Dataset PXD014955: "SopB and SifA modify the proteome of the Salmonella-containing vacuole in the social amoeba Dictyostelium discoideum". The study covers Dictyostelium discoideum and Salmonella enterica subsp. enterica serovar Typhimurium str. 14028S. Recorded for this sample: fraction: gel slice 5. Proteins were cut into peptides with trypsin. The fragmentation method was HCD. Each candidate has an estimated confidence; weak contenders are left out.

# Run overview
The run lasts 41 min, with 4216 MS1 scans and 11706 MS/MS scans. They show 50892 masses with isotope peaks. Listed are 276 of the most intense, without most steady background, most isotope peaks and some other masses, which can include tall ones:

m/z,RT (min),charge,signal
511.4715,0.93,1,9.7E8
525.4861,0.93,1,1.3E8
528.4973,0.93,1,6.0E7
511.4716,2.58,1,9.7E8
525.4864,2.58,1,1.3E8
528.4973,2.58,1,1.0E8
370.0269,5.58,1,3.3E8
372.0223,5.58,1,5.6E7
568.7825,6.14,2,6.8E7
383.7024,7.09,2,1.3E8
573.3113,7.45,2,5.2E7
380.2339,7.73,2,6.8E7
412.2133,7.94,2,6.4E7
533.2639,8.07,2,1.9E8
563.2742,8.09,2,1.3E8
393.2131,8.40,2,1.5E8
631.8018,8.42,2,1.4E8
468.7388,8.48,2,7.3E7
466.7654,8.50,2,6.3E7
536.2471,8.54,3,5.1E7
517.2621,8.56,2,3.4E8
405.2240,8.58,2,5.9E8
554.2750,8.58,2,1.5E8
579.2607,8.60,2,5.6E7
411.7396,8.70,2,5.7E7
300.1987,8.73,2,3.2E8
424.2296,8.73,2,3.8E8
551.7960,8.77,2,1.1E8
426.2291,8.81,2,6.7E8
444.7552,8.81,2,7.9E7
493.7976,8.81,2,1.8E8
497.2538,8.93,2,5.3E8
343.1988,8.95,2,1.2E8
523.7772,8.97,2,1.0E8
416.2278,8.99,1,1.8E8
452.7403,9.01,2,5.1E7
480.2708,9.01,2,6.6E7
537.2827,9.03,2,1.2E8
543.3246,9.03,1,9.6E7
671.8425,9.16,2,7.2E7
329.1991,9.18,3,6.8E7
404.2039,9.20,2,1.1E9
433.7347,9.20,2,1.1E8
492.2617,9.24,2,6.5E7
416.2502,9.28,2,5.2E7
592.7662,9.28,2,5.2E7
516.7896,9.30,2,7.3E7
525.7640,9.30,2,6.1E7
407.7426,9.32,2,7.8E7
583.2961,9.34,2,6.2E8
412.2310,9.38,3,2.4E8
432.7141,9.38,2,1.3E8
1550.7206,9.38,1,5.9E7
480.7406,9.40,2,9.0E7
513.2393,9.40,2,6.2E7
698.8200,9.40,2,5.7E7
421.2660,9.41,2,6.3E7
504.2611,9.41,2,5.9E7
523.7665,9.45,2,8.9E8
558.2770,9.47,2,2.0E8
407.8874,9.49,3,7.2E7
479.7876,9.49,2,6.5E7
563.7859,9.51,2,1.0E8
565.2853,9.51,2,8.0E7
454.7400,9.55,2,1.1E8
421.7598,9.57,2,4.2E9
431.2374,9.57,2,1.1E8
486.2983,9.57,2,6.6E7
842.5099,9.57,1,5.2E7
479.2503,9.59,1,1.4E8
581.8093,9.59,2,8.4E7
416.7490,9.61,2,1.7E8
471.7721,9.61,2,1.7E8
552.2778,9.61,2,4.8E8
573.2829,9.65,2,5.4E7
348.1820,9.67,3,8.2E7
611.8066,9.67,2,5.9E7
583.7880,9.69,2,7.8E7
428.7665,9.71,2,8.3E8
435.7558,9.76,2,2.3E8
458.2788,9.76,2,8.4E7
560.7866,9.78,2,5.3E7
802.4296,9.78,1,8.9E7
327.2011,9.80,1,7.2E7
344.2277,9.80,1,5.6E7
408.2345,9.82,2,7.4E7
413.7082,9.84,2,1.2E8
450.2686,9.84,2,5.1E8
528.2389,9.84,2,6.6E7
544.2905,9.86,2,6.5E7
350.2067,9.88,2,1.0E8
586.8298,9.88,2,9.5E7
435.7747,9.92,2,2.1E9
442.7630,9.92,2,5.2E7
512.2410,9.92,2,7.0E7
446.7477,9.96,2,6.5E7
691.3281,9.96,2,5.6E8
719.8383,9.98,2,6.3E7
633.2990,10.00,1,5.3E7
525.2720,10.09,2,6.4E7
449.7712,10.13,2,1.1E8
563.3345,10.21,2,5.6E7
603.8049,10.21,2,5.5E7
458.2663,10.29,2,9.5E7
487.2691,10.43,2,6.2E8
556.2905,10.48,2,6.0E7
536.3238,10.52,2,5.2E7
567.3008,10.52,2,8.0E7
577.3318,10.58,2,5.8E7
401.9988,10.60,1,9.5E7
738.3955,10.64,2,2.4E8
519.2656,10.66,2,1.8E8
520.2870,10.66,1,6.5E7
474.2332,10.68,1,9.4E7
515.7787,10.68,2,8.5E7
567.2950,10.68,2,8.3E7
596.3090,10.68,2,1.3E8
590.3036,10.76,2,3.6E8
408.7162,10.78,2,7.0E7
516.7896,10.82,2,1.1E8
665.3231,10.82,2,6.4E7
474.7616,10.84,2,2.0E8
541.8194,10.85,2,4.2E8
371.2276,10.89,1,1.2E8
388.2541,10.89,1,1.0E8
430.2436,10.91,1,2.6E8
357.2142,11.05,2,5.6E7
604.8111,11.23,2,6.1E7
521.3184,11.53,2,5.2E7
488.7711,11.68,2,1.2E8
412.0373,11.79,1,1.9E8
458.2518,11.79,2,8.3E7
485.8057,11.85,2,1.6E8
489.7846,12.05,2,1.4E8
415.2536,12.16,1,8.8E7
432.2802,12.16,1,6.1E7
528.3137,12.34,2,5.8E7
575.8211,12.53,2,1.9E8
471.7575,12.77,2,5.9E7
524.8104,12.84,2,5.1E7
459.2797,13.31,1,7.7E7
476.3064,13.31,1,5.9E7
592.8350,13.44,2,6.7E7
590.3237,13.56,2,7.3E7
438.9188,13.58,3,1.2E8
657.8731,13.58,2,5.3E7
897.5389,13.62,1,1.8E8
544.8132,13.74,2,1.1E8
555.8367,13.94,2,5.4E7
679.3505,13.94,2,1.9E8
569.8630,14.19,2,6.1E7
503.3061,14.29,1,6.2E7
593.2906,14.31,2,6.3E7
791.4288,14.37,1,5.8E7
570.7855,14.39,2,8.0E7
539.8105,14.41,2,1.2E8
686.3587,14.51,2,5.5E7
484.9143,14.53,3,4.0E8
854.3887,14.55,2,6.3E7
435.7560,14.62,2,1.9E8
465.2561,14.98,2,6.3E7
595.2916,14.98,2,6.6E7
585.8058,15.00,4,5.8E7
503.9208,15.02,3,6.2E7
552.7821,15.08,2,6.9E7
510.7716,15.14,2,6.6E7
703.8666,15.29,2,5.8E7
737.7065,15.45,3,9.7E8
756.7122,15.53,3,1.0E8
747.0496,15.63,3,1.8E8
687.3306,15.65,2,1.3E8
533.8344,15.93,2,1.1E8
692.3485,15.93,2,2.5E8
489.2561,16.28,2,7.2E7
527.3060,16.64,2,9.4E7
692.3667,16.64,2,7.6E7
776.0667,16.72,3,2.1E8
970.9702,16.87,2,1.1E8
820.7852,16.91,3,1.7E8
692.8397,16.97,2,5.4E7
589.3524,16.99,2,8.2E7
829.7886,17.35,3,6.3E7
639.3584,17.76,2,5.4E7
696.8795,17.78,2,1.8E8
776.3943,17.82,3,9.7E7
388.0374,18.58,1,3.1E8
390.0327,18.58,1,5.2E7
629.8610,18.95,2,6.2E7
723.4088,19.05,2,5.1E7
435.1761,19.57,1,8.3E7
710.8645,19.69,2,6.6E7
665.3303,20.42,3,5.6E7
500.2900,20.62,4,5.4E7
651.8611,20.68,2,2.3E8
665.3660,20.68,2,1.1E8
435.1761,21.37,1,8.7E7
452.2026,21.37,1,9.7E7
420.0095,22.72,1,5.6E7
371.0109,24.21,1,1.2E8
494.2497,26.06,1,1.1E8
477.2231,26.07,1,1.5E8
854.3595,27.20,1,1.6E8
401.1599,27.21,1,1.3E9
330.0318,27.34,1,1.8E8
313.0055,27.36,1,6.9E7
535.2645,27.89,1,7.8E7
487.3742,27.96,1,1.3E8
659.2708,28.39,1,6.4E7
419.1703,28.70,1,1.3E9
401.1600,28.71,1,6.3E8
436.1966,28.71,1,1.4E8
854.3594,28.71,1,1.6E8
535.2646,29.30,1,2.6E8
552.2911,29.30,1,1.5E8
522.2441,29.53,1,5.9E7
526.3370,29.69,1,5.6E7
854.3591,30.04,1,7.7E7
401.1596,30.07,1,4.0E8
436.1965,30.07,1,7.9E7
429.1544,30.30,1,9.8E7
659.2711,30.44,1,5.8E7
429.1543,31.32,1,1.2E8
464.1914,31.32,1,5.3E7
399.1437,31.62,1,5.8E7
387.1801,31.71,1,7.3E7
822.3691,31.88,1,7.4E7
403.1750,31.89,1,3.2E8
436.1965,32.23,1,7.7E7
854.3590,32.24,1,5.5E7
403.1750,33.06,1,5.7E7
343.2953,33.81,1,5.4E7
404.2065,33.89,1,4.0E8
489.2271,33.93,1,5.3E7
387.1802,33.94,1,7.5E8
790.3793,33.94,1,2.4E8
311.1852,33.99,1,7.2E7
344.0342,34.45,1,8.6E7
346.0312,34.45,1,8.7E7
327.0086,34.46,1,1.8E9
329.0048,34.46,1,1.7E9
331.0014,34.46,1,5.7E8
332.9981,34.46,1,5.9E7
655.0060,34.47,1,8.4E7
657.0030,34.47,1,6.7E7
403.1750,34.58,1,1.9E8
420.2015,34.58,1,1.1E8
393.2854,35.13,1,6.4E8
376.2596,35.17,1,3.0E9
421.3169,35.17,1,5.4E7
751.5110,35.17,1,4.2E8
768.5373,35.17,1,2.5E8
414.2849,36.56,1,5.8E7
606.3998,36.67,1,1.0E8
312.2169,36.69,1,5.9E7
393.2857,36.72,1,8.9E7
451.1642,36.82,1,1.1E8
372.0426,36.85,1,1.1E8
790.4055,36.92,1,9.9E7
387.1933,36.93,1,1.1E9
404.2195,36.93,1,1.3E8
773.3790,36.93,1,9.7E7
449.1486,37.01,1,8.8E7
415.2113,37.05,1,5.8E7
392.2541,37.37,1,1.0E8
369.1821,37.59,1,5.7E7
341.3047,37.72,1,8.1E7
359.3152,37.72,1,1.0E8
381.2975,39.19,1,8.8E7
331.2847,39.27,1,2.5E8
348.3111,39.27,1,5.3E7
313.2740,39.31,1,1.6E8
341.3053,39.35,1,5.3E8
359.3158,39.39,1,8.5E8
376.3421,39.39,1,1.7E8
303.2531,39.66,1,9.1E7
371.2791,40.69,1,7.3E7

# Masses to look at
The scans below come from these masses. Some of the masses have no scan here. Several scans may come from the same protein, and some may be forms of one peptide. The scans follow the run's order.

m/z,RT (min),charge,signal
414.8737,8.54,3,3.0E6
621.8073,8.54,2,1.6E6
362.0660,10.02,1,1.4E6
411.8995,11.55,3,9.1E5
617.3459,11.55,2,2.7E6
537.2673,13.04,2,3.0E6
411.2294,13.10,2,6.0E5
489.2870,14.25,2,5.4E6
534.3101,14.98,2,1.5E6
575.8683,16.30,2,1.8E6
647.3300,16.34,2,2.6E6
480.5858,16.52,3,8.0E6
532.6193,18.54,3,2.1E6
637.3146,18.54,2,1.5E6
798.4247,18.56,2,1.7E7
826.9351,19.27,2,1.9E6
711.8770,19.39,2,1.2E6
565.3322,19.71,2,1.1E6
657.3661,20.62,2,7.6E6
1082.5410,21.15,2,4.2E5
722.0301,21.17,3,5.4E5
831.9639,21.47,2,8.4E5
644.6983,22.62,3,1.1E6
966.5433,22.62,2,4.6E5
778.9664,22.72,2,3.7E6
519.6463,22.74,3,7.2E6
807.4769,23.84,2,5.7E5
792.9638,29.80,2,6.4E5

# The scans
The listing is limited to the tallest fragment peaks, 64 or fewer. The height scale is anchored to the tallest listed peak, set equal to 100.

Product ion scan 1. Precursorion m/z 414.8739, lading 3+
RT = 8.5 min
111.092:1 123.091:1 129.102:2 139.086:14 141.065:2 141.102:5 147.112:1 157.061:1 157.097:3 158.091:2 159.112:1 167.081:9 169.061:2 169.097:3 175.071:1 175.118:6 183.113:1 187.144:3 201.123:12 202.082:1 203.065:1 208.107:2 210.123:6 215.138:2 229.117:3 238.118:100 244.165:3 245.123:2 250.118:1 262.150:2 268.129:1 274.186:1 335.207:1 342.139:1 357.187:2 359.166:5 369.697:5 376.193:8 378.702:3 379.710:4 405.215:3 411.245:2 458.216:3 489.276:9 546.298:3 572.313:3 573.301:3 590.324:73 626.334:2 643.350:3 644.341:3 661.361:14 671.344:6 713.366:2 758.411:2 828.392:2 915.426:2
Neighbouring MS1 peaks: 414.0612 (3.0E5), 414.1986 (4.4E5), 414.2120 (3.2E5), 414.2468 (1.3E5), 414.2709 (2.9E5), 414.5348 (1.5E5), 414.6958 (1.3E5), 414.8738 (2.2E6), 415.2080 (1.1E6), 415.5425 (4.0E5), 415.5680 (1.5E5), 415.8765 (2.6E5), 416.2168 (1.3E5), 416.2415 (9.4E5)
Fragment assignments: 158.091 y1-NH3 | 175.118 y1 | 201.123 a2 | 229.117 b2 | 274.186 y2 | 357.187 y6^2+ | 411.245 y3 | 458.216 y8^2+ | 626.334 y5 | 713.366 y6 | 828.392 y7 | 915.426 y8
ID: DLVSDSSQHVR
Match confidence: highly likely, 90%

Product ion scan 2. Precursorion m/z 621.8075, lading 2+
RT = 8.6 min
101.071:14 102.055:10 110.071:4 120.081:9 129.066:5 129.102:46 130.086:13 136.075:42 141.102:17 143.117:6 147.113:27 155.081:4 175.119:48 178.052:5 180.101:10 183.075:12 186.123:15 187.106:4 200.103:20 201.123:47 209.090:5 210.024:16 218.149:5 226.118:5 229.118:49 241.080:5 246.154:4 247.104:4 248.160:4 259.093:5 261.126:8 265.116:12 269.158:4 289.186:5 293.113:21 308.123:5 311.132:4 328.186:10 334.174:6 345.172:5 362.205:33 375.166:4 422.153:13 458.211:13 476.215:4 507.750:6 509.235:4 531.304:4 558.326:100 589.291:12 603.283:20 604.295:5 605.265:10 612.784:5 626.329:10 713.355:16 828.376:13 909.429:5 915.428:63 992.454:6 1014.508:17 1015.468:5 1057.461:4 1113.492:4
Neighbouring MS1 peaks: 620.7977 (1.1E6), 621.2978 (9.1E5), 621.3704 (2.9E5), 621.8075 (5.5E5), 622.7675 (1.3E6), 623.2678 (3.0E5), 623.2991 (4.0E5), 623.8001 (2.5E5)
Same neutral mass as scan 1, at another charge and at about the same time. Recurring here: scan 1's b2, y1, y5, y6, y8 and y8^2+.
Fragment assignments: 101.071 immonium Q | 110.071 immonium H | 175.119 y1 | 201.123 a2 | 229.118 b2 | 328.186 b3 | 458.211 y8^2+ | 476.215 b9-H2O^2+ | 507.750 y9^2+ | 626.329 y5 | 713.355 y6 | 915.428 y8 | 1014.508 y9
ID: DLVSDSSQHVR
Match confidence: highly likely, 90%

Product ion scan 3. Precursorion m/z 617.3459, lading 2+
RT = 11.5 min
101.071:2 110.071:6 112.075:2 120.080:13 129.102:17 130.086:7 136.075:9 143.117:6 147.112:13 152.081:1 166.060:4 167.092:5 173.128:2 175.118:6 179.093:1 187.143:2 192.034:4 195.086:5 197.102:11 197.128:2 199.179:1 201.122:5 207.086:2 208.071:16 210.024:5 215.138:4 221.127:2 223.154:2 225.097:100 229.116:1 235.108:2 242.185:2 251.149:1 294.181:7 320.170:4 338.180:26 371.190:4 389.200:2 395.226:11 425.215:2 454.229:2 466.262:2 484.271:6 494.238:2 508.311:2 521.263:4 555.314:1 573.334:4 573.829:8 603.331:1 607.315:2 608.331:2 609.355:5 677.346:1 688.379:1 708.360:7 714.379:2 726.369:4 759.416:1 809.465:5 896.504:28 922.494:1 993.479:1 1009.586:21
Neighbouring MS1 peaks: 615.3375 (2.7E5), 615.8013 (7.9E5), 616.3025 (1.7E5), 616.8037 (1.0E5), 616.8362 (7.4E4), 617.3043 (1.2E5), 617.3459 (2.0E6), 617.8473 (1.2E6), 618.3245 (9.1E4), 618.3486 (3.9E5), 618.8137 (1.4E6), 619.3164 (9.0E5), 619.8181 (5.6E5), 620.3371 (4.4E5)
Fragment assignments: 110.071 immonium H | 120.080 immonium F | 129.102 y1-H2O | 130.086 y1-NH3 | 147.112 y1 | 173.128 IS-CO internal | 187.143 IT-CO internal | 197.102 a2 | 197.128 IT-H2O internal | 201.122 IS internal | 207.086 b2-H2O | 215.138 IT internal | 223.154 HI-CO internal | 225.097 b2 | 251.149 HI internal | 294.181 y2 | 320.170 b3-H2O | 338.180 b3 | 389.200 SSIT internal | 395.226 y3 | 425.215 b4 | 494.238 b5-H2O | 508.311 y4 | 573.829 y10^2+ | 607.315 b6-H2O | 608.331 precursor-H2O^2+ | 609.355 y5 | 708.360 b7-H2O | 726.369 b7 | 809.465 y7 | 896.504 y8 | 922.494 b9-H2O | 1009.586 y9
ID: SHISSITITFK
Match confidence: almost certain, 99%

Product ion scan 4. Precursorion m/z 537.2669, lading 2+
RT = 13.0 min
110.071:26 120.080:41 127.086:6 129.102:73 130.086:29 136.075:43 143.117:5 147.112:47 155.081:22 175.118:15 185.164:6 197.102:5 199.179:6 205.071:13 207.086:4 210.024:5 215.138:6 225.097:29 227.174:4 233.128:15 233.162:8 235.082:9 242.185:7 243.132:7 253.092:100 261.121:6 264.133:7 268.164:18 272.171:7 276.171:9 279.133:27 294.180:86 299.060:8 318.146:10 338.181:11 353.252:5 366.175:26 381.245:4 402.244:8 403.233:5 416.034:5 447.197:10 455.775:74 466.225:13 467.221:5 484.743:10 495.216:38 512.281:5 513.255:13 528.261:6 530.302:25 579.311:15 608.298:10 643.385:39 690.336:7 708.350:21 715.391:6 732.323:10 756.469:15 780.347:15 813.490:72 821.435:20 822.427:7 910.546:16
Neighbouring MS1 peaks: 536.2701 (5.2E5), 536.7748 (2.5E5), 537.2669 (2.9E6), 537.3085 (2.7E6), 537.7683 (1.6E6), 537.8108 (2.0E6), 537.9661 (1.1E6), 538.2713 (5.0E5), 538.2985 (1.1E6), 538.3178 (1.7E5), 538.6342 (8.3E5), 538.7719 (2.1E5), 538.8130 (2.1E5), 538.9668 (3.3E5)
Fragment assignments: 110.071 immonium H | 120.080 immonium F | 129.102 y1-H2O | 130.086 y1-NH3 | 147.112 y1 | 215.138 IE-CO internal | 225.097 a2 | 235.082 b2-H2O | 243.132 IE internal | 253.092 b2 | 276.171 y2-H2O | 294.180 y2 | 338.181 a3 | 366.175 b3 | 466.225 y4 | 467.221 a4 | 495.216 b4 | 528.261 precursor-H2O^2+ | 579.311 y5 | 608.298 b5 | 690.336 y6-H2O | 708.350 y6 | 780.347 b7 | 821.435 y7
ID: (fo)-SHIEIGDFK
Match confidence: more likely than not, 80%
Could also be: S(fo)HIEIGDFK (less likely, 10%)
These differ only in where the modification sits.

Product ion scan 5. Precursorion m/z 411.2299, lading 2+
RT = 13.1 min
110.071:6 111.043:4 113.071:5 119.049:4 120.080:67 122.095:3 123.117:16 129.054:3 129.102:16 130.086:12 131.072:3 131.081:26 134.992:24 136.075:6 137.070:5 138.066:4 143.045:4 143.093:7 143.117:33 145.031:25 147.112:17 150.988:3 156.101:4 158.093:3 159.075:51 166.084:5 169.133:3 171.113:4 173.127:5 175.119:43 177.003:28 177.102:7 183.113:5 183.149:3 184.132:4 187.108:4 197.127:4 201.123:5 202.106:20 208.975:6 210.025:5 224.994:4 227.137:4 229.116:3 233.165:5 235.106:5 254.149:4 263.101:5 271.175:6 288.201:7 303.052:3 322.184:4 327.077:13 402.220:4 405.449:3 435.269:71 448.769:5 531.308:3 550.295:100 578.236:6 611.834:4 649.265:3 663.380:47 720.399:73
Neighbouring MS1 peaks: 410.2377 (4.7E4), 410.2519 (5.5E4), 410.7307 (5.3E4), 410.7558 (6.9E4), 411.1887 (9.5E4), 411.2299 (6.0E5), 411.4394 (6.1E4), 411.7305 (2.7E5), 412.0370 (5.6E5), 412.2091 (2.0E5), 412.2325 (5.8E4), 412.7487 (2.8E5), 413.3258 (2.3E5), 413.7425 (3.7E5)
Fragment assignments: 120.080 immonium F | 131.081 a2 | 143.117 GL-CO internal | 158.093 y1-NH3 | 159.075 b2 | 171.113 GL internal | 175.119 y1 | 201.123 LD-CO internal | 229.116 LD internal | 235.106 DF-CO internal | 254.149 b3-H2O | 263.101 DF internal | 271.175 y2-NH3 | 288.201 y2 | 402.220 precursor-H2O^2+ | 435.269 y3 | 550.295 y4 | 663.380 y5 | 720.399 y6
ID: TGLDFIR
Match confidence: almost certain, 99%

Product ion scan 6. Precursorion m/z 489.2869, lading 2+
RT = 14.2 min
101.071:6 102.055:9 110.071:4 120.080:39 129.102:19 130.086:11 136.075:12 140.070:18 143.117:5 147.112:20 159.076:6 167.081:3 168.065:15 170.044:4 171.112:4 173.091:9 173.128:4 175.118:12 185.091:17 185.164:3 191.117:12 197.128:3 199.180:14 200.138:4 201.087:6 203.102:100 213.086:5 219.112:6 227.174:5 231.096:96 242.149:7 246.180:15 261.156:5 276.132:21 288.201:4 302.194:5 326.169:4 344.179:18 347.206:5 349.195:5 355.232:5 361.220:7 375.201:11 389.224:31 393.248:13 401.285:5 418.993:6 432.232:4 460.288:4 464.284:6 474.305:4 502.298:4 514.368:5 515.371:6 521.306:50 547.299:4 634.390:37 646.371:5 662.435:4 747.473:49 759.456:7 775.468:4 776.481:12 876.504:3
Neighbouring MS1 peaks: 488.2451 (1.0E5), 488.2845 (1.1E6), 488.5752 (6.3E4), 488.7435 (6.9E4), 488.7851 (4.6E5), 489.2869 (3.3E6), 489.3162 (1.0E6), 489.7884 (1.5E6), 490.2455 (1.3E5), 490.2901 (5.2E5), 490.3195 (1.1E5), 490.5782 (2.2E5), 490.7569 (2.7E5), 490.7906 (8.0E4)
Fragment assignments: 102.055 immonium E | 120.080 immonium F | 129.102 y1-H2O | 130.086 y1-NH3 | 143.117 IG-CO internal | 147.112 y1 | 171.112 IG internal | 191.117 AF-CO internal | 199.180 LI-CO internal | 203.102 a2 | 213.086 b2-H2O | 219.112 AF internal | 227.174 LI internal | 231.096 b2 | 242.149 IGA internal | 246.180 y2 | 261.156 y5^2+ | 276.132 GAF internal | 326.169 b3-H2O | 344.179 b3 | 355.232 LIGA internal | 375.201 GAFV internal | 393.248 y3 | 464.284 y4 | 521.306 y5 | 634.390 y6 | 747.473 y7
ID: TELIGAFVK
Match confidence: almost certain, 99%

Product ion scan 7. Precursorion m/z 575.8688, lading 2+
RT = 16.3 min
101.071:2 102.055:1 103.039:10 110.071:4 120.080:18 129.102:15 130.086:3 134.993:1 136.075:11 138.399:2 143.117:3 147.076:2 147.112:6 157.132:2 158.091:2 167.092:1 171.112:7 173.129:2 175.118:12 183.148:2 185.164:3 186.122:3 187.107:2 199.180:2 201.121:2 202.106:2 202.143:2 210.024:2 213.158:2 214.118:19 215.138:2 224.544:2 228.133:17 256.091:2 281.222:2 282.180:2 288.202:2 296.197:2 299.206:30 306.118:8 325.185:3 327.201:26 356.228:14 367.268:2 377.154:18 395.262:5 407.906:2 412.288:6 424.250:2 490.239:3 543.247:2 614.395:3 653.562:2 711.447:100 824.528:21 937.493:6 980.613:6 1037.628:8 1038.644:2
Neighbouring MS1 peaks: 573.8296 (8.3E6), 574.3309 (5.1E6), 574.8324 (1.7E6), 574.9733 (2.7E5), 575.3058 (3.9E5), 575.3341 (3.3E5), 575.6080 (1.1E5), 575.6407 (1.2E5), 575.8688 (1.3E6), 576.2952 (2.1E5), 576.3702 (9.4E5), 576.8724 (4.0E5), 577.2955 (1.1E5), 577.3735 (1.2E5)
Fragment assignments: 143.117 a2 | 158.091 y1-NH3 | 171.112 b2 | 175.118 y1 | 185.164 VL-CO internal | 213.158 VL internal | 214.118 GGV internal | 228.133 b3 | 288.202 y2 | 299.206 a4 | 325.185 LPGG internal | 327.201 b4 | 356.228 y7^2+ | 424.250 PGGIV internal | 614.395 y6 | 711.447 y7 | 824.528 y8 | 980.613 y10
ID: IGGVLPGGIVLR
Match confidence: almost certain, 99%

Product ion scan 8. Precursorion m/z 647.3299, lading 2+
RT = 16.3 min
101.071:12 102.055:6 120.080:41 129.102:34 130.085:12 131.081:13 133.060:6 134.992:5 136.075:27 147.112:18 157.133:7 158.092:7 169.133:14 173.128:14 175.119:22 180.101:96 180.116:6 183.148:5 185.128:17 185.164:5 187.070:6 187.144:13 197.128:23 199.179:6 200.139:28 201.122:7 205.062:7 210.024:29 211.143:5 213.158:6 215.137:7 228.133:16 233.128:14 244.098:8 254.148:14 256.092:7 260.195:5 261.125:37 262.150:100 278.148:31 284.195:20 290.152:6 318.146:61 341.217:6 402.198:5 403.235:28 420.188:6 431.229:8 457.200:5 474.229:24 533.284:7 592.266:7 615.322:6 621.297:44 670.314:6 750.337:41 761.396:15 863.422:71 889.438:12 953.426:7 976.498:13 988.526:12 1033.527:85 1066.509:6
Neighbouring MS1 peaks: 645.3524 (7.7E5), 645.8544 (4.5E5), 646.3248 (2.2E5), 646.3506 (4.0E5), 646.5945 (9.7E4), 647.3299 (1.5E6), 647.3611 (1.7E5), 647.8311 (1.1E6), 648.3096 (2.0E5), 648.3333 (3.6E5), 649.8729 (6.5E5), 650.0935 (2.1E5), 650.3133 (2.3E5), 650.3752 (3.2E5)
Fragment assignments: 102.055 immonium E | 120.080 immonium F | 158.092 y1-NH3 | 175.119 y1 | 197.128 b2-CH4SO | 205.062 M(ox)G internal | 233.128 a2 | 254.148 b3-CH4SO | 261.125 b2 | 262.150 y2 | 284.195 GLL internal | 290.152 a3 | 318.146 b3 | 403.235 a4 | 431.229 b4 | 457.200 y4-NH3 | 474.229 y4 | 615.322 precursor-CH4SO^2+ | 621.297 y5 | 750.337 y6 | 863.422 y7 | 976.498 y8 | 1033.527 y9
ID: LM(ox)GLLEFPDSR
Match confidence: almost certain, 99%

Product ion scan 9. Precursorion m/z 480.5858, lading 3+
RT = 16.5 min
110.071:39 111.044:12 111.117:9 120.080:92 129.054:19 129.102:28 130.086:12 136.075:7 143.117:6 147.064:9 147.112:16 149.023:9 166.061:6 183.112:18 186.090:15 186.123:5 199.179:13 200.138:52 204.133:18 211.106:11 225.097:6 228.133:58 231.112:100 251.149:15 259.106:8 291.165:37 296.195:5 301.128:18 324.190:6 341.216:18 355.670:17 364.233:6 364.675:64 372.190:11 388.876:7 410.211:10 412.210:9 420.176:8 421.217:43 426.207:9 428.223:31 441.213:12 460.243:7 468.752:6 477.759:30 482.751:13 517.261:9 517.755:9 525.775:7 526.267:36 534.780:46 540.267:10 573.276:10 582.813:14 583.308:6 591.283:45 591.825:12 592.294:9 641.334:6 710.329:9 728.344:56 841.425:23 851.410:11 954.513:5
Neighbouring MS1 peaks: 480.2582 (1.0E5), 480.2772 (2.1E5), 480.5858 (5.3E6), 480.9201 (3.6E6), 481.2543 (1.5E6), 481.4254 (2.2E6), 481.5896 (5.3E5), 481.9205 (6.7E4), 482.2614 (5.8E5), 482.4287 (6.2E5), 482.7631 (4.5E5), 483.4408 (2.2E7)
Fragment assignments: 110.071 immonium H | 120.080 immonium F | 129.102 y1-H2O | 130.086 y1-NH3 | 136.075 immonium Y | 147.112 y1 | 186.123 y2-H2O | 200.138 LN-CO internal | 204.133 y2 | 225.097 HS internal | 228.133 LN internal | 231.112 a2 | 251.149 LH internal | 259.106 b2 | 291.165 y3 | 301.128 HY internal | 341.216 LNL internal | 355.670 y6-H2O^2+ | 364.233 LLH internal | 364.675 y6^2+ | 372.190 b3 | 410.211 y4-H2O | 412.210 y7-H2O^2+ | 421.217 y7^2+ | 428.223 y4 | 468.752 y8-H2O^2+ | 477.759 y8^2+ | 525.775 y9-H2O^2+ | 526.267 y9-NH3^2+ | 534.780 y9^2+ | 573.276 y5-H2O | 582.813 y10-NH3^2+ | 591.283 y5 | 710.329 y6-H2O | 728.344 y6 | 841.425 y7 | 954.513 y8
ID: (pyro)-QFLNLLHYHSGK
Match confidence: almost certain, 99%

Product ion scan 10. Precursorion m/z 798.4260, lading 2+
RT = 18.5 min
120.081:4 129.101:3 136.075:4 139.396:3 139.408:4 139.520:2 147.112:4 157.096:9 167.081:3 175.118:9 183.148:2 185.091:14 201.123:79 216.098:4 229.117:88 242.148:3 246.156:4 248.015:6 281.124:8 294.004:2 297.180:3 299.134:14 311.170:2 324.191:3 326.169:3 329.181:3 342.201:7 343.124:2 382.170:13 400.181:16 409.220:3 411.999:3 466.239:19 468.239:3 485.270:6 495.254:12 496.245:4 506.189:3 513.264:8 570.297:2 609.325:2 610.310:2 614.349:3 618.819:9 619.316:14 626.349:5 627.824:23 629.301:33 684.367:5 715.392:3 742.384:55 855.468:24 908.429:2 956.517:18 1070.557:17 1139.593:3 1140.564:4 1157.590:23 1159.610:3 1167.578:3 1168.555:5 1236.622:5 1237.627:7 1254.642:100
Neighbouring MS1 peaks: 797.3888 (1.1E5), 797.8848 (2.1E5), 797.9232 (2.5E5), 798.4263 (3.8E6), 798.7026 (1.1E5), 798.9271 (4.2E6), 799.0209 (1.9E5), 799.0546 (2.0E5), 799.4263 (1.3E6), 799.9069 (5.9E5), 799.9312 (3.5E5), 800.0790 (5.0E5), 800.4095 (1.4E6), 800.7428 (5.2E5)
Fragment assignments: 136.075 immonium Y | 157.096 PS-CO internal | 167.081 PS-H2O internal | 175.118 y1 | 185.091 PS internal | 201.123 a2 | 216.098 NT internal | 229.117 b2 | 246.156 y2 | 281.124 PSN-H2O internal | 299.134 PSN internal | 311.170 NTI-H2O internal | 324.191 b3-H2O | 329.181 NTI internal | 342.201 b3 | 400.181 PSNT internal | 409.220 y3 | 466.239 y4 | 513.264 PSNTI internal | 570.297 y10-H2O^2+ | 618.819 y11-H2O^2+ | 619.316 y11-NH3^2+ | 626.349 PSNTII internal | 627.824 y11^2+ | 629.301 y5 | 684.367 y12^2+ | 742.384 y6 | 855.468 y7 | 956.517 y8 | 1070.557 y9 | 1140.564 y10-NH3 | 1157.590 y10 | 1236.622 y11-H2O | 1237.627 y11-NH3 | 1254.642 y11
ID: DLLPSNTIIYGYAR
Match confidence: almost certain, 99%

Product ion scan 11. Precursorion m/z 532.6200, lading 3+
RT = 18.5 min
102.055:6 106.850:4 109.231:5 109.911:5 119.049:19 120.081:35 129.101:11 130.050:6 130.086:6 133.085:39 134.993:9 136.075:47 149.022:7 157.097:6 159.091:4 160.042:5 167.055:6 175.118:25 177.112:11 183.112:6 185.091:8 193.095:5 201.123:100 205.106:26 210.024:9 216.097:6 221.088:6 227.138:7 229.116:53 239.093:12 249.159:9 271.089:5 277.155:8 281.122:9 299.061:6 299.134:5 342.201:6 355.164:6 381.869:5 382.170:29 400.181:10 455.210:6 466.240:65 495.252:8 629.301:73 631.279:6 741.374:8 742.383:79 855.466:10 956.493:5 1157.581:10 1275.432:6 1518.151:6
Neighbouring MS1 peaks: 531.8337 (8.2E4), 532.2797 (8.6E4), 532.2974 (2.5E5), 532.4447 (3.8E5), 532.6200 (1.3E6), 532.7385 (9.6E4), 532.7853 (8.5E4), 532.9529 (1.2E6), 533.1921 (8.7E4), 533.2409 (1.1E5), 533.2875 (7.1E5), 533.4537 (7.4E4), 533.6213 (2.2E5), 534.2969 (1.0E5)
Same neutral mass as scan 10, at another charge and at about the same time. Recurring here: that scan's b2, b3, y1, y4, y5, y6, y7 and y10.
Fragment assignments: 136.075 immonium Y | 157.097 PS-CO internal | 175.118 y1 | 185.091 PS internal | 201.123 a2 | 216.097 NT internal | 229.116 b2 | 249.159 IY-CO internal | 277.155 IY internal | 281.122 PSN-H2O internal | 299.134 PSN internal | 342.201 b3 | 400.181 PSNT internal | 466.240 y4 | 629.301 y5 | 741.374 b7 | 742.383 y6 | 855.466 y7 | 1157.581 y10
ID: DLLPSNTIIYGYAR
Match confidence: almost certain, 99%

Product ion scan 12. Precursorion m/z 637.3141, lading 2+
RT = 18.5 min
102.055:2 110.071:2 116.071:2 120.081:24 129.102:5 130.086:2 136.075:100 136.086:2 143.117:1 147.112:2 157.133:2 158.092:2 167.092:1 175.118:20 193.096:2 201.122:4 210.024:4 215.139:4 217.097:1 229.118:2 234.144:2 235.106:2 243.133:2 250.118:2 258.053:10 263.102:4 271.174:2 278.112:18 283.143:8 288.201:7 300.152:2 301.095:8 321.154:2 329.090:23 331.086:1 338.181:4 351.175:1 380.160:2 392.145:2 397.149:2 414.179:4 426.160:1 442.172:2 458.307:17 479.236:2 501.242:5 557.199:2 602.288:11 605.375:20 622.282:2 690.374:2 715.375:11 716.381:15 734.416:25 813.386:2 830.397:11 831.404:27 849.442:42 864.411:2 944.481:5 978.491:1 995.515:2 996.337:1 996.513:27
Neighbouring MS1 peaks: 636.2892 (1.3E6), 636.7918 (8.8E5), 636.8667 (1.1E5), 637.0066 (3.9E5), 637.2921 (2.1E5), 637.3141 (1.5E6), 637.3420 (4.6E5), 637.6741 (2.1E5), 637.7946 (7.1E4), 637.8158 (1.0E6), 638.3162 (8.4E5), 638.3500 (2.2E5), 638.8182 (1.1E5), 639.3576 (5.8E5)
Fragment assignments: 120.081 immonium F | 136.075 immonium Y | 158.092 y1-NH3 | 175.118 y1 | 235.106 FD-CO internal | 250.118 a3 | 263.102 FD internal | 271.174 y2-NH3 | 278.112 b3 | 288.201 y2 | 392.145 FDQ(deam) internal | 458.307 y4 | 605.375 y5 | 734.416 y6 | 849.442 y7 | 978.491 y8-H2O | 996.513 y8
ID: GGYFDQ(deam)FGIIR
Match confidence: almost certain, 99%

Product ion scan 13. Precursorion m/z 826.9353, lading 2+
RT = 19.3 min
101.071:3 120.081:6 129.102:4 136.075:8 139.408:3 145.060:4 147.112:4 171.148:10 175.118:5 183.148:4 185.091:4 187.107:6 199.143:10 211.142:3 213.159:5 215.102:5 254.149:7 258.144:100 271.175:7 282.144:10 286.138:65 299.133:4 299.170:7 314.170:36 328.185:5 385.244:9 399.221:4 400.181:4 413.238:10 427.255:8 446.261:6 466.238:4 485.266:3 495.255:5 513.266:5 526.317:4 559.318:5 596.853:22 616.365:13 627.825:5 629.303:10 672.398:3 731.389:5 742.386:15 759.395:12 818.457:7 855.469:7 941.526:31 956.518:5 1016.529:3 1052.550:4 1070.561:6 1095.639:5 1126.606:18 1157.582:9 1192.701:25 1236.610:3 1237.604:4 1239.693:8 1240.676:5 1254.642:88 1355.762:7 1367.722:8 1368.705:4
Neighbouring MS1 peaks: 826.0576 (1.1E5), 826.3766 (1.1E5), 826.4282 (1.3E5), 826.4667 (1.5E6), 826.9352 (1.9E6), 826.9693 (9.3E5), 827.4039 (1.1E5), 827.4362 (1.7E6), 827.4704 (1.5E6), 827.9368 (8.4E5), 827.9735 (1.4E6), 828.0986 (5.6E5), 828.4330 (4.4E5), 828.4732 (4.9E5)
Fragment assignments: 136.075 immonium Y | 145.060 a1 | 175.118 y1 | 183.148 LP-CO internal | 185.091 PS internal | 211.142 LP internal | 258.144 a2 | 286.138 b2 | 299.133 PSN internal | 399.221 b3 | 400.181 PSNT internal | 466.238 y4 | 513.266 PSNTI internal | 627.825 y11^2+ | 629.303 y5 | 742.386 y6 | 855.469 y7 | 956.518 y8 | 1052.550 y9-H2O | 1070.561 y9 | 1157.582 y10 | 1237.604 y11-NH3 | 1254.642 y11 | 1367.722 y12
ID: D(cam)LLPSNTIIYGYAR
Match confidence: about even, 40%
Could also be: (cam)-DLLPSNTIIYGYAR (less likely, 30%)
These differ only in where the modification sits.

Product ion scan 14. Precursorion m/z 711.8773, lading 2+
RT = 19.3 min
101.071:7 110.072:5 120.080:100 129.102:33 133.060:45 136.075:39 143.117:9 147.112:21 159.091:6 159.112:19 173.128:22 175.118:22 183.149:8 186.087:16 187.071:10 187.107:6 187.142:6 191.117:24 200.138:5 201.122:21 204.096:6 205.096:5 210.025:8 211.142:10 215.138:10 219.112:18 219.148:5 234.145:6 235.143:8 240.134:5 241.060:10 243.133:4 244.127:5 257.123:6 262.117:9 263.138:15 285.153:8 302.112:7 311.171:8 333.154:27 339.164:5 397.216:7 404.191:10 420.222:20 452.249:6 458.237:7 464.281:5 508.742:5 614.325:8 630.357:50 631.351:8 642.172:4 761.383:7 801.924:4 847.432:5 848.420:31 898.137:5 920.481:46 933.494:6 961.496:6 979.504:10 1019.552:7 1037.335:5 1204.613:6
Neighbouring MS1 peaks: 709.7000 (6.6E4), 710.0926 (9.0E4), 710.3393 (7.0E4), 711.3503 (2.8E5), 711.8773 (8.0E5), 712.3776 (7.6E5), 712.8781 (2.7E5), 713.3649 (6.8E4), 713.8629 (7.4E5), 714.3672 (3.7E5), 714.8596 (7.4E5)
Fragment assignments: 120.080 immonium F | 129.102 y1-H2O | 147.112 y1 | 159.091 immonium W | 191.117 a2 | 219.112 b2 | 234.145 y2 | 257.123 ANA internal | 285.153 NAV internal | 333.154 b3 | 404.191 b4 | 420.222 y3 | 630.357 y5 | 920.481 y7 | 1019.552 y8
ID: FANAVFE(me)PLWSK
Match confidence: highly likely, 85%

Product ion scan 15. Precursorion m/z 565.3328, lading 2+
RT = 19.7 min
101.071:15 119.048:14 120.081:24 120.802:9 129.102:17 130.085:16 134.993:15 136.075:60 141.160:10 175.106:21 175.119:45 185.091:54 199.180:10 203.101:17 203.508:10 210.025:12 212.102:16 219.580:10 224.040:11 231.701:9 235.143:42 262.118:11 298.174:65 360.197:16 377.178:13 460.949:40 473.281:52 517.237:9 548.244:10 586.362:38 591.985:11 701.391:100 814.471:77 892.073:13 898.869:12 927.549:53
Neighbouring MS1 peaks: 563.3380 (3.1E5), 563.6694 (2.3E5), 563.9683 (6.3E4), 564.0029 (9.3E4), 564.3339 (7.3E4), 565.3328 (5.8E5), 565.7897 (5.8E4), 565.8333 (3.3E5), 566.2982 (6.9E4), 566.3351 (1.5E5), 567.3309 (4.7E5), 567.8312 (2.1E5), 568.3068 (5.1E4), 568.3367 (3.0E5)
Fragment assignments: 175.106 a2 | 175.119 y1 | 185.091 b2-H2O | 203.101 b2 | 298.174 b3-H2O | 360.197 y3 | 473.281 y4 | 586.362 y5 | 701.391 y6 | 814.471 y7 | 927.549 y8
ID: TTLLDILANR
Match confidence: almost certain, 99%

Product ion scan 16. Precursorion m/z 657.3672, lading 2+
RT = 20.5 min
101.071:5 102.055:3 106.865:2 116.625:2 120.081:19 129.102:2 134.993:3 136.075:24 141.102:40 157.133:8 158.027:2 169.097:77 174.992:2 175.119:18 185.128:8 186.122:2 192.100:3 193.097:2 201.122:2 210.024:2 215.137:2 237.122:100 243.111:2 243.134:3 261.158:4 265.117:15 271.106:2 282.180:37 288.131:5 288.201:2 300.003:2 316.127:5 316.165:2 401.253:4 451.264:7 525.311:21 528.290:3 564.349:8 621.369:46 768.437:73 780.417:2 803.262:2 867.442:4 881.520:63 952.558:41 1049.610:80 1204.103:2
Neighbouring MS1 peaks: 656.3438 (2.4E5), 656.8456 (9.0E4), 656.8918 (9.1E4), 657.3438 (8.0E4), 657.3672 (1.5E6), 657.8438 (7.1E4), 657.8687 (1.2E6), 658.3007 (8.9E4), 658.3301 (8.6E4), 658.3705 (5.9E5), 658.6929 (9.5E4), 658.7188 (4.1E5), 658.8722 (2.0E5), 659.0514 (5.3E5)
Fragment assignments: 120.081 immonium F | 136.075 immonium Y | 141.102 PA-CO internal | 157.133 AL-CO internal | 169.097 PA internal | 175.119 y1 | 185.128 AL internal | 237.122 a2 | 261.158 LF internal | 265.117 b2 | 282.180 PAL internal | 288.201 y2 | 451.264 y3 | 525.311 y9^2+ | 564.349 y4 | 621.369 y5 | 768.437 y6 | 881.520 y7 | 952.558 y8 | 1049.610 y9
ID: TYPALFGLYLR
Match confidence: almost certain, 99%

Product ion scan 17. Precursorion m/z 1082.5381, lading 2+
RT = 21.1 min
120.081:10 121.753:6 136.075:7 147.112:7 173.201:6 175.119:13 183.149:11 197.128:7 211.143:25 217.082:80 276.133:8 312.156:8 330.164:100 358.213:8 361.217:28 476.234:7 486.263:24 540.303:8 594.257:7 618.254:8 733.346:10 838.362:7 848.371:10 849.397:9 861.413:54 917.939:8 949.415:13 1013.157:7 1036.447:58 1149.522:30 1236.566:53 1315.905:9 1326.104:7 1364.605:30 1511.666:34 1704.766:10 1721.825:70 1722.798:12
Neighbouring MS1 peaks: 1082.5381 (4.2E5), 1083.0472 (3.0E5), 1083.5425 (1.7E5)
Fragment assignments: 120.081 immonium F | 175.119 y1 | 183.149 LP-CO internal | 211.143 LP internal | 217.082 b2 | 276.133 FQ internal | 312.156 b3-H2O | 330.164 b3 | 358.213 PLF internal | 361.217 y3 | 540.303 b5 | 733.346 y6 | 848.371 y7 | 861.413 y15^2+ | 949.415 y8 | 1036.447 y9 | 1149.522 y10 | 1236.566 y11 | 1364.605 y12 | 1511.666 y13 | 1721.825 y15
ID: SEILPLFQSLSTDEQDSVR
Match confidence: almost certain, 99%

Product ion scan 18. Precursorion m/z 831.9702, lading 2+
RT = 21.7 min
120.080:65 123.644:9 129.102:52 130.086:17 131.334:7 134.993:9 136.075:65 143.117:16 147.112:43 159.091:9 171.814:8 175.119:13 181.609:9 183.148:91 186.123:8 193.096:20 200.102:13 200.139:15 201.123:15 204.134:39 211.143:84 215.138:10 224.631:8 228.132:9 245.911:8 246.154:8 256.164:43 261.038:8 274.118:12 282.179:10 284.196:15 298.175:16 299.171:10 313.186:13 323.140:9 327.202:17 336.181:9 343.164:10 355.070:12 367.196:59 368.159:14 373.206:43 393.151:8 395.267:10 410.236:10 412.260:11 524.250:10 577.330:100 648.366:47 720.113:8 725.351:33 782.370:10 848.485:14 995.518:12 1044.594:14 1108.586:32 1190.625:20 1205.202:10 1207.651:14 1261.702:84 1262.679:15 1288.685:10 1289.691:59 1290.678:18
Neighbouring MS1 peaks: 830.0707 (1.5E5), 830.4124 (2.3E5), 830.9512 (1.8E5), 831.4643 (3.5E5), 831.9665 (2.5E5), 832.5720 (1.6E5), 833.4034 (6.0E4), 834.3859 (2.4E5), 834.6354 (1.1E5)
Fragment assignments: 129.102 y1-H2O | 130.086 y1-NH3 | 136.075 immonium Y | 147.112 y1 | 186.123 y2-H2O | 204.134 y2 | 256.164 b3 | 282.179 LAP internal | 299.171 AQV internal | 313.186 LAQ internal | 327.202 b4 | 367.196 y3 | 577.330 y5 | 648.366 y6 | 848.485 y8 | 995.518 y9 | 1108.586 y10
ID: AALAQVIM(ox)SLAPIYGK selected as M+1
Match confidence: almost certain, 99%

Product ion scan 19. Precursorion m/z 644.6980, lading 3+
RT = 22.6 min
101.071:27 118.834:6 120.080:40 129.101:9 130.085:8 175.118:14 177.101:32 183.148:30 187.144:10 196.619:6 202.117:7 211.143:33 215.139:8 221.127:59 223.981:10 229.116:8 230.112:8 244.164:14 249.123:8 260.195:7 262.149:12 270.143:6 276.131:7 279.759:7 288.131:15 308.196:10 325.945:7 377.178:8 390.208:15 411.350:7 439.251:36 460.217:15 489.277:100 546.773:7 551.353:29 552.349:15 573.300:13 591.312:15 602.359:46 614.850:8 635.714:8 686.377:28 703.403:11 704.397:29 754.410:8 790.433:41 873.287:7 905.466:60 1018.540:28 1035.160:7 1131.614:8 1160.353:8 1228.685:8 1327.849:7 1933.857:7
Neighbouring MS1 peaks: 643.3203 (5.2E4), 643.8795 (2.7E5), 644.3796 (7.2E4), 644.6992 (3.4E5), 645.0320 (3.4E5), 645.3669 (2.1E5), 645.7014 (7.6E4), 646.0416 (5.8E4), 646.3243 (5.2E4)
Fragment assignments: 101.071 immonium Q | 120.080 immonium F | 175.118 y1 | 183.148 IP-CO internal | 187.144 TI-CO internal | 202.117 QT-CO internal | 211.143 IP internal | 215.139 TI internal | 221.127 a2 | 229.116 LD internal | 230.112 QT internal | 249.123 b2 | 262.149 y2 | 276.131 FQ internal | 377.178 b3 | 390.208 y3 | 439.251 PLLD internal | 460.217 b4-H2O | 489.277 y4 | 573.300 b5-H2O | 591.312 b5 | 602.359 y5 | 614.850 y11^2+ | 686.377 b6-H2O | 703.403 y6 | 704.397 b6 | 790.433 y7 | 905.466 y8 | 1018.540 y9 | 1131.614 y10 | 1228.685 y11
ID: TFQTIIPLLDSTIVQSR
Match confidence: almost certain, 99%

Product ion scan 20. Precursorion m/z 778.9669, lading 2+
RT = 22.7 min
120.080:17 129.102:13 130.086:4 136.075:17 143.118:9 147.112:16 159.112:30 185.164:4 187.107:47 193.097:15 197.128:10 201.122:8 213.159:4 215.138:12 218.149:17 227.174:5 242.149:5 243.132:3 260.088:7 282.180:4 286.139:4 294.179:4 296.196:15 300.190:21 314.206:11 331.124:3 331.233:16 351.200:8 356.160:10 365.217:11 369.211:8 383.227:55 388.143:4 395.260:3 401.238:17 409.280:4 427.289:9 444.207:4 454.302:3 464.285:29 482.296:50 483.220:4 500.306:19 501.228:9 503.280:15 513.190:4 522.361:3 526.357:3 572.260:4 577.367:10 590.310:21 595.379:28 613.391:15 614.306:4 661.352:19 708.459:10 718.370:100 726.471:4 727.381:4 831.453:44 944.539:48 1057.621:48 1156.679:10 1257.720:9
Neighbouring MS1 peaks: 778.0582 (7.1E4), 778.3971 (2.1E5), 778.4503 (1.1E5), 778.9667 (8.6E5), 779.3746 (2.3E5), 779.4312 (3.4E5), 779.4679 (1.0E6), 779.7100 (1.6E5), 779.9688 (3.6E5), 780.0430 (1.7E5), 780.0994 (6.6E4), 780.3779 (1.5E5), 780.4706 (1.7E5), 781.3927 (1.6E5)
Fragment assignments: 129.102 y1-H2O | 130.086 y1-NH3 | 147.112 y1 | 159.112 a2 | 185.164 VL-CO internal | 187.107 b2 | 197.128 LT-H2O internal | 201.122 y2-NH3 | 213.159 VL internal | 215.138 LT internal | 218.149 y2 | 227.174 II internal | 242.149 LGA internal | 260.088 SGD internal | 282.180 b3-H2O | 286.139 GDL internal | 300.190 b3 | 314.206 y3-NH3 | 331.124 ASGD internal | 331.233 y3 | 383.227 b4-H2O | 401.238 b4 | 427.289 LTVI internal | 482.296 b5-H2O | 500.306 b5 | 503.280 y5 | 590.310 y6 | 595.379 b6-H2O | 613.391 b6 | 661.352 y7 | 708.459 b7-H2O | 718.370 y8 | 726.471 b7 | 831.453 y9 | 944.539 y10 | 1057.621 y11 | 1156.679 y12
ID: SVLTVIILGASGDLAK
Match confidence: almost certain, 99%

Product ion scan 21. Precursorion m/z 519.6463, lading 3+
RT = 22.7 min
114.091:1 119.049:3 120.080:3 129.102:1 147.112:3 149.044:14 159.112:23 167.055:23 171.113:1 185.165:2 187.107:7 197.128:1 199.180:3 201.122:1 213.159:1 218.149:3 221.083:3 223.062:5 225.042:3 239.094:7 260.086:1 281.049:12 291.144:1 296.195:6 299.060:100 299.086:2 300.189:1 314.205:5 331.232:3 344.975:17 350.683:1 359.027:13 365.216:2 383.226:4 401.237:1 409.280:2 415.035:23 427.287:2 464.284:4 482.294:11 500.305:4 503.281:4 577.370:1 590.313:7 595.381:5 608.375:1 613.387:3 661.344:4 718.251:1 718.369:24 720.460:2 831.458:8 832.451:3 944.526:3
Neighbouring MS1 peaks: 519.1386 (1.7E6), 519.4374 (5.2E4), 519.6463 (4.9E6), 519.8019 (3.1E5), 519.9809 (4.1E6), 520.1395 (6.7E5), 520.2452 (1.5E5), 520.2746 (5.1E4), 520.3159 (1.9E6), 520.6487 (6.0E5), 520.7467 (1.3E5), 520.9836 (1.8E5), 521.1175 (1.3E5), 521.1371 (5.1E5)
Same neutral mass as scan 20, in a different charge state and at about the same time. Shared peaks include that scan's y2, y3, y5, y6, y7, y8, y9 and y10.
Fragment assignments: 129.102 y1-H2O | 147.112 y1 | 159.112 a2 | 187.107 b2 | 201.122 y2-NH3 | 218.149 y2 | 260.086 SGD internal | 300.189 b3 | 314.205 y3-NH3 | 331.232 y3 | 350.683 y8-H2O^2+ | 383.226 b4-H2O | 401.237 b4 | 427.287 LTVI internal | 482.294 b5-H2O | 500.305 b5 | 503.281 y5 | 590.313 y6 | 595.381 b6-H2O | 613.387 b6 | 661.344 y7 | 718.369 y8 | 831.458 y9 | 944.526 y10
ID: SVLTVIILGASGDLAK
Match confidence: almost certain, 99%

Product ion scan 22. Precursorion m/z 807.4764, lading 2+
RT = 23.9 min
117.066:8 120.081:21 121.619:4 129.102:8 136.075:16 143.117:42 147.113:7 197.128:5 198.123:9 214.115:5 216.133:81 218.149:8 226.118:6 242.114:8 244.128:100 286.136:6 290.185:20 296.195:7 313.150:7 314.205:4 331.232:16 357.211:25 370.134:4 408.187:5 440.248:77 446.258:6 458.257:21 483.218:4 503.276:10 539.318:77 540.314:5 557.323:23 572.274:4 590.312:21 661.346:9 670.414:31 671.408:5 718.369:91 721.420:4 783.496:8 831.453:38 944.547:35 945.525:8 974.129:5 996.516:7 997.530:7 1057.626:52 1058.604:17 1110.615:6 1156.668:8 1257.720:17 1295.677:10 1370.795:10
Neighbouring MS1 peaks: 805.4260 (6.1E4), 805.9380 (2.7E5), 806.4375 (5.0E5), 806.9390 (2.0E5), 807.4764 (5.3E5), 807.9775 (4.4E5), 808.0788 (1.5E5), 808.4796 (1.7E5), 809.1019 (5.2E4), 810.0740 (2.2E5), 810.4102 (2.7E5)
Against scan 20, the neutral mass is about 57.02 Da heavier. The peaks in common include scan 20's y3, y5, y6, y7, y8, y9, y10 and y11. Moved by the same mass: scan 20's b2 to 244.128, b3 to 357.211, b4 to 458.257, b5 to 557.323, b6 to 670.414.
Fragment assignments: 117.066 a1 | 129.102 y1-H2O | 147.113 y1 | 216.133 a2 | 218.149 y2 | 226.118 b2-H2O | 244.128 b2 | 286.136 GDL internal | 314.205 y3-NH3 | 331.232 y3 | 357.211 b3 | 440.248 b4-H2O | 446.258 y4 | 458.257 b4 | 503.276 y5 | 539.318 b5-H2O | 557.323 b5 | 590.312 y6 | 661.346 y7 | 670.414 b6 | 718.369 y8 | 783.496 b7 | 831.453 y9 | 944.547 y10 | 1057.626 y11 | 1257.720 y13
ID: (cam)-SVLTVIILGASGDLAK
Match confidence: more likely than not, 75%

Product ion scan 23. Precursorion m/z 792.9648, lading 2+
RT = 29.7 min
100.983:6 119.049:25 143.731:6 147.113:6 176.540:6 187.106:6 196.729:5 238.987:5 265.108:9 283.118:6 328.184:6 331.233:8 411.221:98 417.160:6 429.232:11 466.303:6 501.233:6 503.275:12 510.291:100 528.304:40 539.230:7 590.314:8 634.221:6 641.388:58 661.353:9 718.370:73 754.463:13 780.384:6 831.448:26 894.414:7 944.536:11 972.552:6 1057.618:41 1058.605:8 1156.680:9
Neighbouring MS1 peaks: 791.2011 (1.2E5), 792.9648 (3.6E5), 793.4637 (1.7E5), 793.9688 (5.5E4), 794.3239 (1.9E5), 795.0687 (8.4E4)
Against scan 20, the neutral mass is about 28.00 Da heavier. The peaks in common include scan 20's y5, y6, y7, y8, y9, y10, y11 and y12. Shifted by that mass: that scan's b3 to 328.184, b4 to 429.232, b5 to 528.304, b6 to 641.388, b7 to 754.463.
Fragment assignments: 147.113 y1 | 187.106 a2 | 328.184 b3 | 331.233 y3 | 411.221 b4-H2O | 429.232 b4 | 503.275 y5 | 510.291 b5-H2O | 528.304 b5 | 590.314 y6 | 641.388 b6 | 661.353 y7 | 718.370 y8 | 754.463 b7 | 831.448 y9 | 944.536 y10 | 1057.618 y11 | 1156.680 y12
ID: (fo)-SVLTVIILGASGDLAK
Match confidence: highly likely, 85%

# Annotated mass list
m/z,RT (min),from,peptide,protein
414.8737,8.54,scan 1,DLVSDSSQHVR,pppA
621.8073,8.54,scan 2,DLVSDSSQHVR,pppA
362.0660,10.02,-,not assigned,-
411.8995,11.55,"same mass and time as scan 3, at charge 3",SHISSITITFK,g6pd-1
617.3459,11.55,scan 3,SHISSITITFK,g6pd-1
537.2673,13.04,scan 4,(fo)-SHIEIGDFK (site uncertain),g6pd-1
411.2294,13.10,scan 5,TGLDFIR,abcG22
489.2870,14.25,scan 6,TELIGAFVK,pppA
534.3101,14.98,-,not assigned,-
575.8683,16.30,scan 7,IGGVLPGGIVLR,abcG22
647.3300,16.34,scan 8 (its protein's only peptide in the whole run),LM(ox)GLLEFPDSR,RNA-binding region RNP-1 domain-containing protein (Q54YS7) (rests on one peptide)
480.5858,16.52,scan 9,(pyro)-QFLNLLHYHSGK,g6pd-1
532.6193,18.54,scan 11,DLLPSNTIIYGYAR,g6pd-1
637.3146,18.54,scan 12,GGYFDQ(deam)FGIIR,g6pd-1
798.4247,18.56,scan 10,DLLPSNTIIYGYAR,g6pd-1
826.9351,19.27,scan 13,D(cam)LLPSNTIIYGYAR (only a guess),"g6pd-1, if the peptide is right"
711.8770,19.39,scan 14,FANAVFE(me)PLWSK,g6pd-1
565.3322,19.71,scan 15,TTLLDILANR,abcG22
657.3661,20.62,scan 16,TYPALFGLYLR,g6pd-1
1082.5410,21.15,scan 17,SEILPLFQSLSTDEQDSVR,pppA
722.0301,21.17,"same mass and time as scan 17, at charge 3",SEILPLFQSLSTDEQDSVR,pppA
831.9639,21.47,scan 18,AALAQVIM(ox)SLAPIYGK selected as M+1,pppA
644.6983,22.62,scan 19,TFQTIIPLLDSTIVQSR,pppA
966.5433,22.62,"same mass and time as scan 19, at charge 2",TFQTIIPLLDSTIVQSR,pppA
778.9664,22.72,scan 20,SVLTVIILGASGDLAK,g6pd-1
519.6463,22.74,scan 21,SVLTVIILGASGDLAK,g6pd-1
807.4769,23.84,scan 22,(cam)-SVLTVIILGASGDLAK (uncertain),"g6pd-1, if the peptide is right"
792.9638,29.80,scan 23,(fo)-SVLTVIILGASGDLAK,g6pd-1

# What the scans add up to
- Scans 1, 2, 6, 17, 18 and 19: 5 peptides of Protein phosphatase 2A scaffold subunit (pppA, Q54QR9). These scans cover residues 205-223, 283-291, 330-356 and 541-557 of its 584 residues.
- Scans 3, 4, 9, 10, 11, 12, 14, 16, 20, 21 and 23: 8 peptides of Glucose-6-phosphate 1-dehydrogenase (g6pd-1, Q557D2). These scans cover residues 9-24, 27-60, 76-87, 196-218 and 227-237 of its 497 residues. Scans 13 and 22 may belong here too.
- Scans 5, 7 and 15: 3 peptides of ABC transporter G family member 22 (abcG22, Q55DA0). These scans cover residues 74-83, 165-176 and 355-361 of its 615 residues.